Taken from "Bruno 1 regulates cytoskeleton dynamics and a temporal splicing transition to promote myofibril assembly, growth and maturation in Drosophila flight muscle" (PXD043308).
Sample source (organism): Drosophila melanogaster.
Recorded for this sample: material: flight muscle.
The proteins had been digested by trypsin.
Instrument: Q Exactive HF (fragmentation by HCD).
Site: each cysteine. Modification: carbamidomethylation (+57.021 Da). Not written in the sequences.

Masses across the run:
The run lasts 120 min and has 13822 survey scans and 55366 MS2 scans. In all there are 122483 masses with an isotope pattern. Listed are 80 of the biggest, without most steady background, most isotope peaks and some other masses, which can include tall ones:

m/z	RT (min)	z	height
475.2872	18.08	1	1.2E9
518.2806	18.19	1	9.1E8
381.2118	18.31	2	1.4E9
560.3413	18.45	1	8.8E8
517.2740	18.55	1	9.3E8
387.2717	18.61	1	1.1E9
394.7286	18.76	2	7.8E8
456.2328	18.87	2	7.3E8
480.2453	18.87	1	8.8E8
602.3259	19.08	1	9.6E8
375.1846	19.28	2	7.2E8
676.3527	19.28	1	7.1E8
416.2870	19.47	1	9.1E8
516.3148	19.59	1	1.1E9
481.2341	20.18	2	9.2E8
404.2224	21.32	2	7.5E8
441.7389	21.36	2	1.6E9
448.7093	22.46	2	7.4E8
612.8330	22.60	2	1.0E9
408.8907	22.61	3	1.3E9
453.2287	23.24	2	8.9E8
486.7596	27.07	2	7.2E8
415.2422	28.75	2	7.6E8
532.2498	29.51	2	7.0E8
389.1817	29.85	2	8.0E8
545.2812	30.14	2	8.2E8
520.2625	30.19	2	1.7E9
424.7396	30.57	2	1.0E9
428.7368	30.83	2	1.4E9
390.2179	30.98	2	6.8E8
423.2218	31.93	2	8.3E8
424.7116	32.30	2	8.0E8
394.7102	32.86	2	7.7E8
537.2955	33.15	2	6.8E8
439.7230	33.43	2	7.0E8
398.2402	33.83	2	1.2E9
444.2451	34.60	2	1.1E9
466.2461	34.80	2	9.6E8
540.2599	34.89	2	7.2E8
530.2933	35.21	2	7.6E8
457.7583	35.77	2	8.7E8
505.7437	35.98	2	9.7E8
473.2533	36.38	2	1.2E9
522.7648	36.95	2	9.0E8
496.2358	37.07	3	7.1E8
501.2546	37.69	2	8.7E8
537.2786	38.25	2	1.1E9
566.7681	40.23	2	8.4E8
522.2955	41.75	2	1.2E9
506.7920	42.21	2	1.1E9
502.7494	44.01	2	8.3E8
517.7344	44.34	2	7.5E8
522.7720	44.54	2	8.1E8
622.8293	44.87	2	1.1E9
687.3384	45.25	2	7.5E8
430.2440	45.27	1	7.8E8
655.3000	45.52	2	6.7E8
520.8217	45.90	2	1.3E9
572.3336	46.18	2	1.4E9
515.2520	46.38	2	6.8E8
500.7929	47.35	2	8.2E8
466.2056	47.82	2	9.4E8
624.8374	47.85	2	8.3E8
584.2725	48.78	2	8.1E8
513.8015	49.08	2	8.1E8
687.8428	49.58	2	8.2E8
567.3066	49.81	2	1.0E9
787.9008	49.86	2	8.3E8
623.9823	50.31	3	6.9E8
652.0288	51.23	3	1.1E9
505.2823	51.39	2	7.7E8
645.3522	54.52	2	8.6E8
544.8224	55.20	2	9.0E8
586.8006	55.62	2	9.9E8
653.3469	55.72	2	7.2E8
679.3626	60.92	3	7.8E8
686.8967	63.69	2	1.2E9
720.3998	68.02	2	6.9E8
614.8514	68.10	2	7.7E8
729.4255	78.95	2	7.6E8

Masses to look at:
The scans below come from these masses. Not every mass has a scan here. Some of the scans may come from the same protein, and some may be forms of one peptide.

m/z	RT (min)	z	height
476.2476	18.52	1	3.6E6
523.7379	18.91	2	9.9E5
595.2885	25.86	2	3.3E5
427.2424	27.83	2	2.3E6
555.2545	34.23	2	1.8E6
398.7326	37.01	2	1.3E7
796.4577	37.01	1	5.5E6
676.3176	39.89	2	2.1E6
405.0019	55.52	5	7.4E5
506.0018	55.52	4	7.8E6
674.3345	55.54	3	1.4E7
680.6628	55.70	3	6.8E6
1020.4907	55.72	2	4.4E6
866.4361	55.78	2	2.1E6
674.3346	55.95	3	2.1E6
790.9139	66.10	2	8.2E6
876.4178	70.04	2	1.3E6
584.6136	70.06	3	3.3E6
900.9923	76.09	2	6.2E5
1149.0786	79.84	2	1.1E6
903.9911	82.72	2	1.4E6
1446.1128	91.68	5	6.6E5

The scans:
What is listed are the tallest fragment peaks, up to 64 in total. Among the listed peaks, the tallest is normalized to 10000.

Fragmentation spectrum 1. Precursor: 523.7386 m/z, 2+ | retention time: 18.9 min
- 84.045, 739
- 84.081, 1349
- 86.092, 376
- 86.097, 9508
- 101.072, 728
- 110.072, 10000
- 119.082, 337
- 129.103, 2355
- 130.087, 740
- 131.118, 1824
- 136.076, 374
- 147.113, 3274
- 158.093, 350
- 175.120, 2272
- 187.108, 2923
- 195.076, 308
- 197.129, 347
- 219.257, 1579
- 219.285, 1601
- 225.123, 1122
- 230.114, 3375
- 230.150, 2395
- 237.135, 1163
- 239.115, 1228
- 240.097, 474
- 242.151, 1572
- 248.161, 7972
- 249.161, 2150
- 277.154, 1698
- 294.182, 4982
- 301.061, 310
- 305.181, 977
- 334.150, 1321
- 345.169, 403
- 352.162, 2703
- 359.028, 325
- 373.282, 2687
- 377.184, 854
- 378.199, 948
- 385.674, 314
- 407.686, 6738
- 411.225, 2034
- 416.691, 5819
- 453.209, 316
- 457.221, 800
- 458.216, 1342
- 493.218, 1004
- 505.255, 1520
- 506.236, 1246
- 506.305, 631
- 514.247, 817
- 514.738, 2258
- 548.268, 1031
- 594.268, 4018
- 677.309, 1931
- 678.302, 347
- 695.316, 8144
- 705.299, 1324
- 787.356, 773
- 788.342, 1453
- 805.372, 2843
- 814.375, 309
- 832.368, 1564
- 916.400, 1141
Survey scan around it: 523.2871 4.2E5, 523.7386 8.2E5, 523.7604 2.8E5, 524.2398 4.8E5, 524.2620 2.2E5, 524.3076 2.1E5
Marked peaks: 175.12 is y1, 493.22 is y4, 594.27 is y5, 695.32 is y6, 832.37 is y7, 416.69 is y7++, 352.16 is b3, 453.21 is b4, 158.09 is y1-NH3, 677.31 is y6-H2O, 407.69 is y7-H2O++, 457.22 is y8-H2O++, 334.15 is b3-H2O, 187.11 is a2, 514.74 is precursor-H2O++, 237.14 is int. VH, 239.12 is int. HT, 110.07 is imm H
Interpretation: DVHTTCASR (confidence 99%)
Protein: Glutamyl-tRNA(Gln) amidotransferase subunit A, mitochondrial (GatA, Q9VE09)

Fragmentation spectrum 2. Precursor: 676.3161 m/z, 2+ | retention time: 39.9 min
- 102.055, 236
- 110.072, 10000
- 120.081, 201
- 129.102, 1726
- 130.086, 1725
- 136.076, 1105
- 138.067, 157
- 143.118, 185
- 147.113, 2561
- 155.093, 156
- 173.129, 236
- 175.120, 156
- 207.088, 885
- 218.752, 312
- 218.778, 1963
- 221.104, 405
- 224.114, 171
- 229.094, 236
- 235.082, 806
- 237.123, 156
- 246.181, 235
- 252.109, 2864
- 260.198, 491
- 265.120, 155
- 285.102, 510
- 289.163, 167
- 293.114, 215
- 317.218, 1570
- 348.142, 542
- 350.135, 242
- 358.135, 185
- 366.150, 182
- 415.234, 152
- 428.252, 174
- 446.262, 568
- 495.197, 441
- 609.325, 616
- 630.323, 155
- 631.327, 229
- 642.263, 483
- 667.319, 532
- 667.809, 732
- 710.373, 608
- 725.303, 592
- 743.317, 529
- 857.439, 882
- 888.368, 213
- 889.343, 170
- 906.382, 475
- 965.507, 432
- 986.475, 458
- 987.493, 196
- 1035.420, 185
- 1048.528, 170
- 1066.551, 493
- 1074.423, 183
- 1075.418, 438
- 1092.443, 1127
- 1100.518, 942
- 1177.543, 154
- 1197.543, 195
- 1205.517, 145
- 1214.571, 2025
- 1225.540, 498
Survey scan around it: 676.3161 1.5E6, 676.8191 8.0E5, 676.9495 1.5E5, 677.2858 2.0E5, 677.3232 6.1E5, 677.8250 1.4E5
Marked peaks: 147.11 is y1, 260.20 is y2, 317.22 is y3, 446.26 is y4, 609.33 is y5, 710.37 is y6, 857.44 is y7, 986.48 is y8, 1100.52 is y9, 1214.57 is y10, 252.11 is b2, 366.15 is b3, 495.20 is b4, 642.26 is b5, 743.32 is b6, 906.38 is b7, 1035.42 is b8, 1092.44 is b9, 1205.52 is b10, 129.10 is y1-H2O, 130.09 is y1-NH3, 428.25 is y4-H2O, 1197.54 is y10-NH3, 235.08 is b2-NH3, 348.14 is b3-H2O, 725.30 is b6-H2O, 888.37 is b7-H2O, 889.34 is b7-NH3, 1074.42 is b9-H2O, 1075.42 is b9-NH3, 224.11 is a2, 667.32 is precursor-H2O++, 667.81 is precursor-NH3++, 229.09 is int. NN, 237.12 is int. TY-CO, 265.12 is int. TY, 293.11 is int. YE, 350.14 is int. YEG, 358.14 is int. NNE, 102.06 is imm E, 110.07 is imm H, 120.08 is imm F, 136.08 is imm Y
Interpretation: HNNEFTYEGIK (confidence 99%)
Protein: Probable cytochrome P450 6a23 (Cyp6a23, Q9V771)

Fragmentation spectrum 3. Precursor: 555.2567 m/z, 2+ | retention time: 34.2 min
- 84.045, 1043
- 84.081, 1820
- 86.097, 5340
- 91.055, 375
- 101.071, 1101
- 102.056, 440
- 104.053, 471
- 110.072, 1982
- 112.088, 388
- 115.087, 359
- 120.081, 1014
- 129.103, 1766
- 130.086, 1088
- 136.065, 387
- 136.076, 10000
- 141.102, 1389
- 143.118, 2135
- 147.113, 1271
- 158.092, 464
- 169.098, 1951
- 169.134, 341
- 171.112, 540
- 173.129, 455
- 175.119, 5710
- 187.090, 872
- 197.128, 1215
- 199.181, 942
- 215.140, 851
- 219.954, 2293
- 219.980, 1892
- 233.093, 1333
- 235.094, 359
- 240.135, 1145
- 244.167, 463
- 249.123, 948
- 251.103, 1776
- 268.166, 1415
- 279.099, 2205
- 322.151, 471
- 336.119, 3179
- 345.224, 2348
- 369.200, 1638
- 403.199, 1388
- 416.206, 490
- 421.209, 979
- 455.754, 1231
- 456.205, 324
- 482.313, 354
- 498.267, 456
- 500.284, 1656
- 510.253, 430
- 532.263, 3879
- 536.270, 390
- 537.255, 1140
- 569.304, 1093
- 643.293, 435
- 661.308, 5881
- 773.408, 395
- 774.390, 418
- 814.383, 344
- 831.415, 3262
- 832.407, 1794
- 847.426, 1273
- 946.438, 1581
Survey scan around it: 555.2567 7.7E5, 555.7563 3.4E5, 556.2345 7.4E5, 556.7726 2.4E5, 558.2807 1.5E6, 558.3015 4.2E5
Marked peaks: 175.12 is y1, 369.20 is y3, 532.26 is y4, 661.31 is y5, 774.39 is y6, 831.42 is y7, 416.21 is y7++, 946.44 is y8, 279.10 is b2, 336.12 is b3, 158.09 is y1-NH3, 643.29 is y5-H2O, 322.15 is y5-H2O++, 814.38 is y7-NH3, 251.10 is a2, 143.12 is int. GI-CO, 171.11 is int. GI, 84.05 is imm E-H2O, 86.10 is imm L/I, 102.06 is imm E, 110.07 is imm H, 112.09 is imm R-NH3, 136.08 is imm Y
Interpretation: YDGIEYGHR (confidence 99%)
Protein: Glutamyl-tRNA(Gln) amidotransferase subunit A, mitochondrial (GatA, Q9VE09)

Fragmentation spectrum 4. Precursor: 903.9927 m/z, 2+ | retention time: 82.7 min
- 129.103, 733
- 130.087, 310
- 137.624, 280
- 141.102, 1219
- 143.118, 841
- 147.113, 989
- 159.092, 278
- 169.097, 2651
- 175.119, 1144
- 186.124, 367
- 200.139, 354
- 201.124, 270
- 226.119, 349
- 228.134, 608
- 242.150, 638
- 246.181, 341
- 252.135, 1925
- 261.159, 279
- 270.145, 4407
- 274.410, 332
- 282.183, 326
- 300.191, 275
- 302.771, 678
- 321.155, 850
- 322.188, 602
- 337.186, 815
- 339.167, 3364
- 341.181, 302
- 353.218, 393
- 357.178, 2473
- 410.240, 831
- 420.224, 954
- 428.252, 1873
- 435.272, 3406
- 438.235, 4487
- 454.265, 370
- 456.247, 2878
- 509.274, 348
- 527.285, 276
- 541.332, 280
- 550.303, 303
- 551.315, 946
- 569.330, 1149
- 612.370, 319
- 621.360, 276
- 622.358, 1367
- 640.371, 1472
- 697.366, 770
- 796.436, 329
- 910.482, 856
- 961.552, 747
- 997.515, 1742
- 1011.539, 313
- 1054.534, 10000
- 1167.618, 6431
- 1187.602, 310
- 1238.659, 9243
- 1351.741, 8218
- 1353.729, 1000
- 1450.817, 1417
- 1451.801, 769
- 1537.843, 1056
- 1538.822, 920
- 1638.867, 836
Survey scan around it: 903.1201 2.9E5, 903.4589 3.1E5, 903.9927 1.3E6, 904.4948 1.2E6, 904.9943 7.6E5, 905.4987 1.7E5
Marked peaks: 175.12 is y1, 322.19 is y2, 435.27 is y3, 550.30 is y4, 697.37 is y5, 796.44 is y6, 910.48 is y7, 997.52 is y8, 1054.53 is y9, 1167.62 is y10, 1238.66 is y11, 1351.74 is y12, 1450.82 is y13, 1537.84 is y14, 169.10 is b2, 270.15 is b3, 357.18 is b4, 456.25 is b5, 569.33 is b6, 640.37 is b7, 1011.54 is b11, 252.14 is b3-H2O, 339.17 is b4-H2O, 438.24 is b5-H2O, 551.32 is b6-H2O, 622.36 is b7-H2O, 141.10 is a2, 242.15 is a3, 428.25 is a5, 541.33 is a6, 612.37 is a7, 261.16 is int. IF, 282.18 is int. SVI-H2O, 300.19 is int. SVI
Interpretation: PATSVIALGSNVFDIFR (confidence 99%)
Protein: Sphingosine-1-phosphate lyase (Sply, Q9V7Y2)

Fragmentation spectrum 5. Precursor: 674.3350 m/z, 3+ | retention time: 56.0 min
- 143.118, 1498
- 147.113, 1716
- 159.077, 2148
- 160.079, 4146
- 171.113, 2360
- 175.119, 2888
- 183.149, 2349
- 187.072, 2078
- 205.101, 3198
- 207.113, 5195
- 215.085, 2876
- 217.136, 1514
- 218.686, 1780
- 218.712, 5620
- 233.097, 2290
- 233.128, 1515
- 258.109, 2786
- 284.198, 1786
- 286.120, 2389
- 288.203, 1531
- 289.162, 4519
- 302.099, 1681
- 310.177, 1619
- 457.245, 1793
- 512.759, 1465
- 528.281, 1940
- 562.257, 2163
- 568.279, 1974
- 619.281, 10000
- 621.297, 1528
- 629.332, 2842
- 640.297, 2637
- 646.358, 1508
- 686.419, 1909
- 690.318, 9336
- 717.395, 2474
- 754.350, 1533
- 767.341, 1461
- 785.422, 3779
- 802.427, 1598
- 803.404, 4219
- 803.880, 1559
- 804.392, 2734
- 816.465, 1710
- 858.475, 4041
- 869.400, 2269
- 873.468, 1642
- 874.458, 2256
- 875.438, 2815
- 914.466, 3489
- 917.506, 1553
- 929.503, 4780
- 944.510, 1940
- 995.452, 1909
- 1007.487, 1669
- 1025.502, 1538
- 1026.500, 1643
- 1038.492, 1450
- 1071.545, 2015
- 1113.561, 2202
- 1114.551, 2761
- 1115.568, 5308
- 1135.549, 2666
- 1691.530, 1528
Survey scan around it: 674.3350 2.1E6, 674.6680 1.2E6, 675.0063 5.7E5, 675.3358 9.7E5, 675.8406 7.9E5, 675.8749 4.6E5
Marked peaks: 175.12 is y1, 207.11 is y3++, 767.34 is y6, 995.45 is y8, 640.30 is y10++, 754.35 is y12++, 803.88 is y13++, 869.40 is y14++, 171.11 is b2, 284.20 is b3, 143.12 is a2
Interpretation: VALMVIDFHDICHGTHR (confidence 90%)
Protein: GH07286p (Dmel\CG13850, Q9VD14)
Likely co-fragmented peptide: LGSEVVATEQGFIAGGTDNR/3 at m/z 674.34, with 289.16 is y2, 562.26 is y5, 619.28 is y6, 690.32 is y7, 803.40 is y8, 1007.49 is y10, 1135.55 is y11

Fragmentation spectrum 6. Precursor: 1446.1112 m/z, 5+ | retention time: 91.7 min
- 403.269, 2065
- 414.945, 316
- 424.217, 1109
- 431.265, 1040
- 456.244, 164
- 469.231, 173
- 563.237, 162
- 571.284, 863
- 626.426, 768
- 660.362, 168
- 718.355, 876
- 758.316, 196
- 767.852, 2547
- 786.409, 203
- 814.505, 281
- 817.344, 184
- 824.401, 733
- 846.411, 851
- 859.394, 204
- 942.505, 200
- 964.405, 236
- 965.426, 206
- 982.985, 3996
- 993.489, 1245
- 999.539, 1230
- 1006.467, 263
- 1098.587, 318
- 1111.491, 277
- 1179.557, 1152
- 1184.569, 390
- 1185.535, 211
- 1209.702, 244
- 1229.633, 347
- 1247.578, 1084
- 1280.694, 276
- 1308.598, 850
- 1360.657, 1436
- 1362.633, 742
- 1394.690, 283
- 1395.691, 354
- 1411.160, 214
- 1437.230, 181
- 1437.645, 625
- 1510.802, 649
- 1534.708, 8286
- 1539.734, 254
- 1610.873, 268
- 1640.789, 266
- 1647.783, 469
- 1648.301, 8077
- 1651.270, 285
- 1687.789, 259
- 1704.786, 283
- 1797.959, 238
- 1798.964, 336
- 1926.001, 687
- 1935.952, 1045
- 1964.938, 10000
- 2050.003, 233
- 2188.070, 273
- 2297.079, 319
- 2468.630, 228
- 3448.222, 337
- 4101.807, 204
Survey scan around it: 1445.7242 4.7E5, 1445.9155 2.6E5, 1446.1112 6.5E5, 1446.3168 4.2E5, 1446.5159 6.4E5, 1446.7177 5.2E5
Marked peaks: nothing assigned
Interpretation: no confident match

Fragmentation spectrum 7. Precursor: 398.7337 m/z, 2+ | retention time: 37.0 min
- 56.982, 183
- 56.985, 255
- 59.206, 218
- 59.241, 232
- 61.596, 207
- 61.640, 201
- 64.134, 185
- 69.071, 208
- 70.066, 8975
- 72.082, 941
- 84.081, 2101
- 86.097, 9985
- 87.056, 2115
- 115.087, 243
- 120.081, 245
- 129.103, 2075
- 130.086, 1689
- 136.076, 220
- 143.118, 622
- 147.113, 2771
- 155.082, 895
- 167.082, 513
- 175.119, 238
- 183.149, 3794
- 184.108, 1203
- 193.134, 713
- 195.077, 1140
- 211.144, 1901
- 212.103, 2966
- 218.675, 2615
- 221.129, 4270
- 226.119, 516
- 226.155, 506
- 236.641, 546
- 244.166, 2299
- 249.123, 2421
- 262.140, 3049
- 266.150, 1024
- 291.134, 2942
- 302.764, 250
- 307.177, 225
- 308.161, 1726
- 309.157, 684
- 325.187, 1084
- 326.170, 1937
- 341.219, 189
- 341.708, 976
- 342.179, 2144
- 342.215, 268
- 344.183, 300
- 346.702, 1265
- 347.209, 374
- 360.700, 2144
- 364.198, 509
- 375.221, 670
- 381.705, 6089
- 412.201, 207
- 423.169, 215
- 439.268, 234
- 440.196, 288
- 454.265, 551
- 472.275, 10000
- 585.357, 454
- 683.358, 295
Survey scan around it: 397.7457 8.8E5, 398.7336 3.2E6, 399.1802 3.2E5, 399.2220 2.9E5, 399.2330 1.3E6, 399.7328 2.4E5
Marked peaks: 147.11 is y1, 262.14 is y2, 375.22 is y3, 472.28 is y4, 236.64 is y4++, 585.36 is y5, 341.71 is y6++, 212.10 is b2, 325.19 is b3, 129.10 is y1-H2O, 130.09 is y1-NH3, 454.27 is y4-H2O, 195.08 is b2-NH3, 307.18 is b3-H2O, 308.16 is b3-NH3, 87.06 is a1, 184.11 is a2, 183.15 is int. PL-CO, 211.14 is int. PL, 326.17 is int. PLD, 70.07 is imm P, 84.08 is imm K-NH3, 86.10 is imm L/I
Interpretation: NPLPLDK (confidence 99%)
Protein: GH07286p (Dmel\CG13850, Q9VD14)

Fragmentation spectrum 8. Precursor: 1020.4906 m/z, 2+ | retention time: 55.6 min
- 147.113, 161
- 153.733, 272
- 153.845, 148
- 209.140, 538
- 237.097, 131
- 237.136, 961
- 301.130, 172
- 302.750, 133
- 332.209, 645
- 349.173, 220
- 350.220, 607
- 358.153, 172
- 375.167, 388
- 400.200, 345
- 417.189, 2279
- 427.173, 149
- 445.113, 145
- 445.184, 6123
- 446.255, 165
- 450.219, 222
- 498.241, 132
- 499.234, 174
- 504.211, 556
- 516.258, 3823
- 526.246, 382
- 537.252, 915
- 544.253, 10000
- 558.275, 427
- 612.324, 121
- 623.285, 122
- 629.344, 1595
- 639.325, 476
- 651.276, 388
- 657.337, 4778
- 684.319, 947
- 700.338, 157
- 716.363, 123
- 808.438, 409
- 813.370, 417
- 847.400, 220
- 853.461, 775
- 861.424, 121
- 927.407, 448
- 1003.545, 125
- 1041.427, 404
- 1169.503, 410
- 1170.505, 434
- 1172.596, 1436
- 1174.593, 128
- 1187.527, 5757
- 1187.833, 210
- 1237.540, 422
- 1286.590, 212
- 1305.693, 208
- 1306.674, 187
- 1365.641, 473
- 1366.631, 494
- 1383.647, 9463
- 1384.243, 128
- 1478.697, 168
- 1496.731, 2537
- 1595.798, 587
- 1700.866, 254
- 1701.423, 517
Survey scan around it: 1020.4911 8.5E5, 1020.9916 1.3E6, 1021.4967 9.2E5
Marked peaks: 147.11 is y1, 349.17 is y3, 450.22 is y4, 537.25 is y5, 684.32 is y6, 813.37 is y7, 927.41 is y8, 1187.53 is y10, 1286.59 is y11, 1383.65 is y12, 1496.73 is y13, 1595.80 is y14, 445.18 is b4, 544.25 is b5, 657.34 is b6, 853.46 is b8, 1170.51 is y10-NH3, 1365.64 is y12-H2O, 1366.63 is y12-NH3, 427.17 is b4-H2O, 526.25 is b5-H2O, 639.33 is b6-H2O, 417.19 is a4, 516.26 is a5, 629.34 is a6, 209.14 is int. HV-CO, 237.14 is int. HV, 301.13 is int. YH, 350.22 is int. HVI, 358.15 is int. GYH, 375.17 is int. PYN, 400.20 is int. YHV, 504.21 is int. PYNE, 651.28 is int. PYNEF
Interpretation: SGYHVIPVPYNEFSTSDK (confidence 99%)
Protein: GH07286p (Dmel\CG13850, Q9VD14)

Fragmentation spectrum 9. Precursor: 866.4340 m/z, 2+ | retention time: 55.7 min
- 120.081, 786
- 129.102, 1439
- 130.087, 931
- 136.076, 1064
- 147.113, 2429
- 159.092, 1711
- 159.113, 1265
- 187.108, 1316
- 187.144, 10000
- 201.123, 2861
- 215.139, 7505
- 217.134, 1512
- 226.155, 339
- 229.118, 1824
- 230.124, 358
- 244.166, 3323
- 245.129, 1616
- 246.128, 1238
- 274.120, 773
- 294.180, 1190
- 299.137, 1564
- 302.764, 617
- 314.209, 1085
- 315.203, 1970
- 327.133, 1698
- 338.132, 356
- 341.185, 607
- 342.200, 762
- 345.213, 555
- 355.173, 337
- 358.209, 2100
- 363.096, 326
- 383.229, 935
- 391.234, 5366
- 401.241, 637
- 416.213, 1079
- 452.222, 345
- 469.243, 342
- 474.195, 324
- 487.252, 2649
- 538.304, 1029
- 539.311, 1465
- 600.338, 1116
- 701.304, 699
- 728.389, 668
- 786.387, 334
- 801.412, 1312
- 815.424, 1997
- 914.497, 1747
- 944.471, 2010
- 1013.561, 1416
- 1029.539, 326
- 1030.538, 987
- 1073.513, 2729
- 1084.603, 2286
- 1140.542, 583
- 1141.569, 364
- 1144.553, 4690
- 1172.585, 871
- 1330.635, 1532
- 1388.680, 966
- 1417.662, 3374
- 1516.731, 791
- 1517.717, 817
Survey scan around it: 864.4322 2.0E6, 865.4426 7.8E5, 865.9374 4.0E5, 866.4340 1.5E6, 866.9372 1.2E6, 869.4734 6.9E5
Marked peaks: 147.11 is y1, 416.21 is y4, 487.25 is y5, 801.41 is y8, 914.50 is y9, 1013.56 is y10, 1084.60 is y11, 187.11 is b2, 129.10 is y1-H2O, 130.09 is y1-NH3, 341.19 is y3-H2O, 469.24 is y5-H2O, 159.11 is a2
Interpretation: SVSDCVAVLNTVAGPDK (confidence 98%)
Protein: Glutamyl-tRNA(Gln) amidotransferase subunit A, mitochondrial (GatA, Q9VE09)
Likely co-fragmented peptide: TIVSWAEESQIENPK/2 at m/z 865.93, with 215.14 is b2, 244.17 is y2, 314.21 is b3, 358.21 is y3, 401.24 is b4, 600.34 is y5, 815.42 is y7, 944.47 is y8, 1073.51 is y9, 1144.55 is y10, 1330.64 is y11, 1417.66 is y12, 1516.73 is y13

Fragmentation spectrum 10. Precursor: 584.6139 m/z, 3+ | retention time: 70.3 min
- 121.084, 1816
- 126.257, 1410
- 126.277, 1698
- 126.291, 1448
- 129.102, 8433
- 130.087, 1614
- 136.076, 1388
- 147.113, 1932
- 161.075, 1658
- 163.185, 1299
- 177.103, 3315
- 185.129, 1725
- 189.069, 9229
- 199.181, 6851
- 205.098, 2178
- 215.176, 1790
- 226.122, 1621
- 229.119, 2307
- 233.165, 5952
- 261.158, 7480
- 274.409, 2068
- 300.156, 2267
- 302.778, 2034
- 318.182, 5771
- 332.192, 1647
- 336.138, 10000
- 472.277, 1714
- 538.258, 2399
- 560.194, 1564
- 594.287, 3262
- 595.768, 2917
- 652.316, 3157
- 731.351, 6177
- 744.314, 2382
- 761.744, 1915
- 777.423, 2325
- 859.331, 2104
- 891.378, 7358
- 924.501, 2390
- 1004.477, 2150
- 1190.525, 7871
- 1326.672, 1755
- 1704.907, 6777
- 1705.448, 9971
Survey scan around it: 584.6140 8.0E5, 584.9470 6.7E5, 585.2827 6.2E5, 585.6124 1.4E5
Marked peaks: 147.11 is y1, 261.16 is y2, 332.19 is y3, 594.29 is y5, 731.35 is y6, 891.38 is y7, 1004.48 is y8, 538.26 is y9++, 1190.53 is y10, 595.77 is y10++, 652.32 is y11++, 189.07 is b2, 336.14 is b3, 129.10 is y1-H2O, 130.09 is y1-NH3, 161.08 is a2, 177.10 is int. GF-CO, 185.13 is int. AL, 205.10 is int. GF, 229.12 is int. ID, 300.16 is int. IDA, 318.18 is int. GFL, 560.19 is int. CHFD
Interpretation: MGFLIDALCHFDANK (confidence 99%)
Protein: GH07286p (Dmel\CG13850, Q9VD14)

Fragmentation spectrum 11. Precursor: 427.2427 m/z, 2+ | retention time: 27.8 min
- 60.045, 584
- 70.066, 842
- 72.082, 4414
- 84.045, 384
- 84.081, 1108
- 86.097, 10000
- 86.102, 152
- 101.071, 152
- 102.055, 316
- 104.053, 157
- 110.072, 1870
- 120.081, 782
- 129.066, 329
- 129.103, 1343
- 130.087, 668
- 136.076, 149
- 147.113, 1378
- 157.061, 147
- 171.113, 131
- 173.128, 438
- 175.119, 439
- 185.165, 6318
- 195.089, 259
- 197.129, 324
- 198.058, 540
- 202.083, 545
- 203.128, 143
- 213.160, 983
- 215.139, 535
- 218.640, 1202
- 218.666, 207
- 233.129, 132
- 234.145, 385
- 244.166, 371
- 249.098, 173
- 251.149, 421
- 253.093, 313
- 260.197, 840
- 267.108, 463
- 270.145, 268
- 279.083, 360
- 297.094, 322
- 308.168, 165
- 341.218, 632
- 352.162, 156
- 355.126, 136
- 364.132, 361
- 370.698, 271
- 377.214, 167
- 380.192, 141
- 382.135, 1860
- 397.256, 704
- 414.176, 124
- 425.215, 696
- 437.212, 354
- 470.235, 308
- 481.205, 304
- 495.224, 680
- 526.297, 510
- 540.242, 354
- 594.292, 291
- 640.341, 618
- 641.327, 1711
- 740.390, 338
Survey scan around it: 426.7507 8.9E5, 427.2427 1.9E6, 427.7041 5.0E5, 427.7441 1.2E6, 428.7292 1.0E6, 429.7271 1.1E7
Marked peaks: 147.11 is y1, 260.20 is y2, 397.26 is y3, 526.30 is y4, 641.33 is y5, 740.39 is y6, 370.70 is y6++, 213.16 is b2, 594.29 is b5, 129.10 is y1-H2O, 130.09 is y1-NH3, 185.17 is a2, 249.10 is int. EH-H2O, 251.15 is int. HL, 267.11 is int. EH, 380.19 is int. EHL, 382.14 is int. DEH, 481.21 is int. VDEH, 495.22 is int. DEHL, 72.08 is imm V, 84.05 is imm E-H2O, 84.08 is imm K-NH3, 86.10 is imm L/I, 102.06 is imm E, 110.07 is imm H
Interpretation: LVDEHLK (confidence 99%)
Protein: Sphingosine-1-phosphate lyase (Sply, Q9V7Y2)

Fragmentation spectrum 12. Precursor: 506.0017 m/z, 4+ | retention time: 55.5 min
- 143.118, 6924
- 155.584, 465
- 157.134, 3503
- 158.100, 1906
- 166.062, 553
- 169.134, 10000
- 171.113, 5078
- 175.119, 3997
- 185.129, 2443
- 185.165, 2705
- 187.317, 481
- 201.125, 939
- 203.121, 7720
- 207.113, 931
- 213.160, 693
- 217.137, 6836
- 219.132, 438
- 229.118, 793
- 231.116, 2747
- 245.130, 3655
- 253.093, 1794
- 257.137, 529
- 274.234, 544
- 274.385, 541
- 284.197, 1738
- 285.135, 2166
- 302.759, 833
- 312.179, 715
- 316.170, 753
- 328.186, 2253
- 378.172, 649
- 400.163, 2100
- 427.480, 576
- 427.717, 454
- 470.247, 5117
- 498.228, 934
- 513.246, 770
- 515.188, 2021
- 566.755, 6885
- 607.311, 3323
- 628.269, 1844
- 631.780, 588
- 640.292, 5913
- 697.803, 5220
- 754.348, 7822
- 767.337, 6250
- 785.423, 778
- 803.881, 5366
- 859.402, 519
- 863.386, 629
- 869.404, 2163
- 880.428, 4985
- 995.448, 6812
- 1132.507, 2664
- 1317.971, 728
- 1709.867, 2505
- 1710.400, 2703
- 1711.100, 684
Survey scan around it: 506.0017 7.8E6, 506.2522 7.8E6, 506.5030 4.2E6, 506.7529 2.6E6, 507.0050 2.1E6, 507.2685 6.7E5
The same neutral mass as scan 5, at another charge and at about the same time. The peaks in common include scan 5's b3, y1, y6, y8, y10++, y12++, y13++ and y14++.
Marked peaks: 175.12 is y1, 312.18 is y2, 470.25 is y4, 607.31 is y5, 767.34 is y6, 880.43 is y7, 995.45 is y8, 498.23 is y8++, 1132.51 is y9, 566.76 is y9++, 378.17 is y9+++, 640.29 is y10++, 697.80 is y11++, 754.35 is y12++, 803.88 is y13++, 869.40 is y14++, 171.11 is b2, 284.20 is b3, 863.39 is y7-NH3, 631.78 is y10-NH3++, 143.12 is a2, 157.13 is int. AL-CO, 185.13 is int. AL, 185.17 is int. VI-CO, 201.13 is int. ID-CO, 203.12 is int. MV-CO, 213.16 is int. VI, 217.14 is int. LM-CO, 229.12 is int. ID, 231.12 is int. MV, 245.13 is int. LM, 253.09 is int. HD, 285.14 is int. FH, 316.17 is int. ALM, 328.19 is int. VID, 400.16 is int. DFH, 513.25 is int. IDFH, 515.19 is int. DFHD
Interpretation: VALMVIDFHDICHGTHR (confidence 99%)
Protein: GH07286p (Dmel\CG13850, Q9VD14)

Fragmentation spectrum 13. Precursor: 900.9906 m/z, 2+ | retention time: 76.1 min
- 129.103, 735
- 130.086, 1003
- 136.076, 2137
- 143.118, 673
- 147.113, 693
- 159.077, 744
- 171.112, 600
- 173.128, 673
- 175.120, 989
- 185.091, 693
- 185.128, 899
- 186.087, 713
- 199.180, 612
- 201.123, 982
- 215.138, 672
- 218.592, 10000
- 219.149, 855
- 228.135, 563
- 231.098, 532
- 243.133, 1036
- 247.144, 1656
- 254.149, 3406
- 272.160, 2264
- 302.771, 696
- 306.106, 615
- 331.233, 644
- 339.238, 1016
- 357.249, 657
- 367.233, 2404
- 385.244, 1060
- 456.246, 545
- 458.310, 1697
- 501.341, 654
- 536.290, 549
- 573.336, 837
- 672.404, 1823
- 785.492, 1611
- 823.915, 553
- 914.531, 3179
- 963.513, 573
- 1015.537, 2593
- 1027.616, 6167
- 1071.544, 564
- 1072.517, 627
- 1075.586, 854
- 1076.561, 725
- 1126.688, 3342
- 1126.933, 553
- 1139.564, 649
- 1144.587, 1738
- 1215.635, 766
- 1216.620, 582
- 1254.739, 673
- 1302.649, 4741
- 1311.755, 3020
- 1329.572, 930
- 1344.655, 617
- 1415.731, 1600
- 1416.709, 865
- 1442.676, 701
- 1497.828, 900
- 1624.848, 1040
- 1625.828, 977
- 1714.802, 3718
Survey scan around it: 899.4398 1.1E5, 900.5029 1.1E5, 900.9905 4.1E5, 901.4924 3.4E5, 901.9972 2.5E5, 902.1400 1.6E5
Marked peaks: 175.12 is y1, 458.31 is y4, 573.34 is y5, 672.40 is y6, 785.49 is y7, 914.53 is y8, 1027.62 is y9, 1126.69 is y10, 1254.74 is y11, 1311.76 is y12, 1497.83 is y14, 185.09 is b2-H2O
Interpretation: TTTGEGQVLEIVDLVAR (confidence 99%)
Protein: Probable cytochrome P450 6a23 (Cyp6a23, Q9V771)

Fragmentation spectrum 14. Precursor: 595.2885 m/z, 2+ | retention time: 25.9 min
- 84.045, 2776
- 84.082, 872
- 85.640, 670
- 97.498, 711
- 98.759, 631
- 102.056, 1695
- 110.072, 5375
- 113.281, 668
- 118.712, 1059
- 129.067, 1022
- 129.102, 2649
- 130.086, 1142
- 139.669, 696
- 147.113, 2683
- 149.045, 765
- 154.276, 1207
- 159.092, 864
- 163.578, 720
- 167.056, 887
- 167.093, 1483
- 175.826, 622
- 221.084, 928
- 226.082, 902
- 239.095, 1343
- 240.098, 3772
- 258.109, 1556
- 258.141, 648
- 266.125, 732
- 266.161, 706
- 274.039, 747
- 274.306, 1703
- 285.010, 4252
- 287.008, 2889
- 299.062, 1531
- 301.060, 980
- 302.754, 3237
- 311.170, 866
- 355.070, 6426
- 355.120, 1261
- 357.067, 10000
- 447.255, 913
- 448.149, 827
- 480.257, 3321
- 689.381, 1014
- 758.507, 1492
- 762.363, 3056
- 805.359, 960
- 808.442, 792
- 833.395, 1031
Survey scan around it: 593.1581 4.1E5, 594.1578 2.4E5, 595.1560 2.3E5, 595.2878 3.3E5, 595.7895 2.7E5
Marked peaks: nothing assigned
Interpretation: no reliable match

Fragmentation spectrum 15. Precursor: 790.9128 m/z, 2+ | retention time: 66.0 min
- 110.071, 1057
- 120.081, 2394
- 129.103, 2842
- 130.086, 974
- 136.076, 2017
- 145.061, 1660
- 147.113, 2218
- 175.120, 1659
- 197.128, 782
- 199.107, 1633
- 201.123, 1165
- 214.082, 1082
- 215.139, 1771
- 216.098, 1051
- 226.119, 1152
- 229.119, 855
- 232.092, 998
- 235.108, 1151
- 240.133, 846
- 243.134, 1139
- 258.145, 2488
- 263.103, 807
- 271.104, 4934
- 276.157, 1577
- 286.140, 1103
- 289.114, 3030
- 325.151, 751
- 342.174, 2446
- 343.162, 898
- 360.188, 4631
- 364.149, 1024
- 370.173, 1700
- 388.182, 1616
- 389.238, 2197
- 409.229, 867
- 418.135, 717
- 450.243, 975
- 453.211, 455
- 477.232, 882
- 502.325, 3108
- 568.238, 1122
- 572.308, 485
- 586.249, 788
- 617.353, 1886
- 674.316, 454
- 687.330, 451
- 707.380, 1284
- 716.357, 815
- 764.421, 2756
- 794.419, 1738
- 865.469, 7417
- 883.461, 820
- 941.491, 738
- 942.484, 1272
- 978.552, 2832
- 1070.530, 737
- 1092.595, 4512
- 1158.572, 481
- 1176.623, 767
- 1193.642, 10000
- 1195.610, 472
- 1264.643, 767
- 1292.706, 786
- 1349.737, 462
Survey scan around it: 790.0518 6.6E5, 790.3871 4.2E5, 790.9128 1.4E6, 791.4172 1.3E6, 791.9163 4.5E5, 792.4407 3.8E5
Marked peaks: 147.11 is y1, 276.16 is y2, 389.24 is y3, 502.33 is y4, 617.35 is y5, 764.42 is y6, 865.47 is y7, 978.55 is y8, 1092.60 is y9, 1193.64 is y10, 1292.71 is y11, 1349.74 is y12, 145.06 is b2, 232.09 is b3, 289.11 is b4, 388.18 is b5, 716.36 is b8, 129.10 is y1-H2O, 130.09 is y1-NH3, 258.15 is y2-H2O, 1176.62 is y10-NH3, 214.08 is b3-H2O, 271.10 is b4-H2O, 370.17 is b5-H2O, 586.25 is b7-NH3, 360.19 is a5, 197.13 is int. LT-H2O, 201.12 is int. VT, 215.14 is int. LT, 216.10 is int. TN, 229.12 is int. DL, 235.11 is int. FD-CO, 243.13 is int. LE, 263.10 is int. FD, 364.15 is int. TFD, 477.23 is int. LTFD, 120.08 is imm F
Interpretation: SGSGVTNLTFDLLEK (confidence 99%)
Protein: GH07286p (Dmel\CG13850, Q9VD14)

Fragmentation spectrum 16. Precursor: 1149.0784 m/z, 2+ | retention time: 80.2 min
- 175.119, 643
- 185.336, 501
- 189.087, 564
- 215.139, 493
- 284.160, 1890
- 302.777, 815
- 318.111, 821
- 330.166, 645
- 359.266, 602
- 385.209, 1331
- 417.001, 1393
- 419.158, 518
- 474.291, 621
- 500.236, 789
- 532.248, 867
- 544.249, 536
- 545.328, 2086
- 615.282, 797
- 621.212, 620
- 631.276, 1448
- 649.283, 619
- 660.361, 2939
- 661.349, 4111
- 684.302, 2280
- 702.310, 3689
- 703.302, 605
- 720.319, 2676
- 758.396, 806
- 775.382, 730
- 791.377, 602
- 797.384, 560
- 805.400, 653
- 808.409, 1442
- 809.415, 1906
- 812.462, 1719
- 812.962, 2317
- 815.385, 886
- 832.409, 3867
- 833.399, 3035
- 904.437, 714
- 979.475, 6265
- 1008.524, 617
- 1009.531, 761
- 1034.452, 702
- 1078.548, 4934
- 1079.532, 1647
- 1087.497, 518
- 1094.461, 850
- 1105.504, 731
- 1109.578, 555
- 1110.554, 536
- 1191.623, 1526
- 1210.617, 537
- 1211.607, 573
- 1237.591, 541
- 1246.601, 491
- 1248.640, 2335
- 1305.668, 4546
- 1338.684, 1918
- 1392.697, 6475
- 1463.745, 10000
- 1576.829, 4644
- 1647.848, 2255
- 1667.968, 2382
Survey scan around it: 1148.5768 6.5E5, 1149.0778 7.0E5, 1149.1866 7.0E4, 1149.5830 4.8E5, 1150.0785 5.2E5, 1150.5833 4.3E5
Marked peaks: nothing assigned
Interpretation: no confident match
Some peaks fit a peptide that may have been co-isolated: STLTDMAIASGGIVFGDDADLVK/2 at m/z 1148.57, with 189.09 is b2, 359.27 is y3, 474.29 is y4, 545.33 is y5, 649.28 is b6, 660.36 is y6, 720.32 is b7, 775.38 is y7, 832.41 is y8, 979.48 is y9, 1078.55 is y10, 1191.62 is y11, 1248.64 is y12, 1305.67 is y13, 1392.70 is y14, 1463.75 is y15, 1576.83 is y16

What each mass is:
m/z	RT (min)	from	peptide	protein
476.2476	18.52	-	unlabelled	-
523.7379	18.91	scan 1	DVHTTCASR	GatA
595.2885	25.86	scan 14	unlabelled	-
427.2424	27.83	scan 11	LVDEHLK	Sply
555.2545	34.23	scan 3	YDGIEYGHR	GatA
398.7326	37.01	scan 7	NPLPLDK	GH07286p (Q9VD14)
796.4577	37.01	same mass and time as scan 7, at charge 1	NPLPLDK	GH07286p (Q9VD14)
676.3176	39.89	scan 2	HNNEFTYEGIK	Cyp6a23
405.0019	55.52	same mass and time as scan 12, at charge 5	VALMVIDFHDICHGTHR	GH07286p (Q9VD14)
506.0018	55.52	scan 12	VALMVIDFHDICHGTHR	GH07286p (Q9VD14)
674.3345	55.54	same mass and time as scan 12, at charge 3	VALMVIDFHDICHGTHR	GH07286p (Q9VD14)
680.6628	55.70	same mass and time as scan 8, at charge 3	SGYHVIPVPYNEFSTSDK	GH07286p (Q9VD14)
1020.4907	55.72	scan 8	SGYHVIPVPYNEFSTSDK	GH07286p (Q9VD14)
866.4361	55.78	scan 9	SVSDCVAVLNTVAGPDK	GatA
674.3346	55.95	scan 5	VALMVIDFHDICHGTHR	GH07286p (Q9VD14)
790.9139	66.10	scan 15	SGSGVTNLTFDLLEK	GH07286p (Q9VD14)
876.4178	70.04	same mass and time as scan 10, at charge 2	MGFLIDALCHFDANK	GH07286p (Q9VD14)
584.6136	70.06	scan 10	MGFLIDALCHFDANK	GH07286p (Q9VD14)
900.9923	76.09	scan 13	TTTGEGQVLEIVDLVAR	Cyp6a23
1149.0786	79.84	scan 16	unlabelled	-
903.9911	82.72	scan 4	PATSVIALGSNVFDIFR	Sply
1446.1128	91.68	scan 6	unlabelled	-

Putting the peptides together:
- Scans 1, 3 and 9: 3 peptides of Glutamyl-tRNA(Gln) amidotransferase subunit A, mitochondrial (GatA, Q9VE09). These scans cover residues 86-94, 225-241 and 332-340 of its 508 residues.
- Scans 2 and 13: 2 peptides of Probable cytochrome P450 6a23 (Cyp6a23, Q9V771). These scans cover residues 164-180 and 342-352 of its 502 residues.
- Scans 4 and 11: 2 peptides of Sphingosine-1-phosphate lyase (Sply, Q9V7Y2). These scans cover residues 116-122 and 435-451 of its 545 residues.
- Scans 5, 7, 8, 10, 12 and 15: 5 peptides of GH07286p (Dmel\CG13850, Q9VD14). These scans cover residues 467-488 and 496-545 of its 564 residues.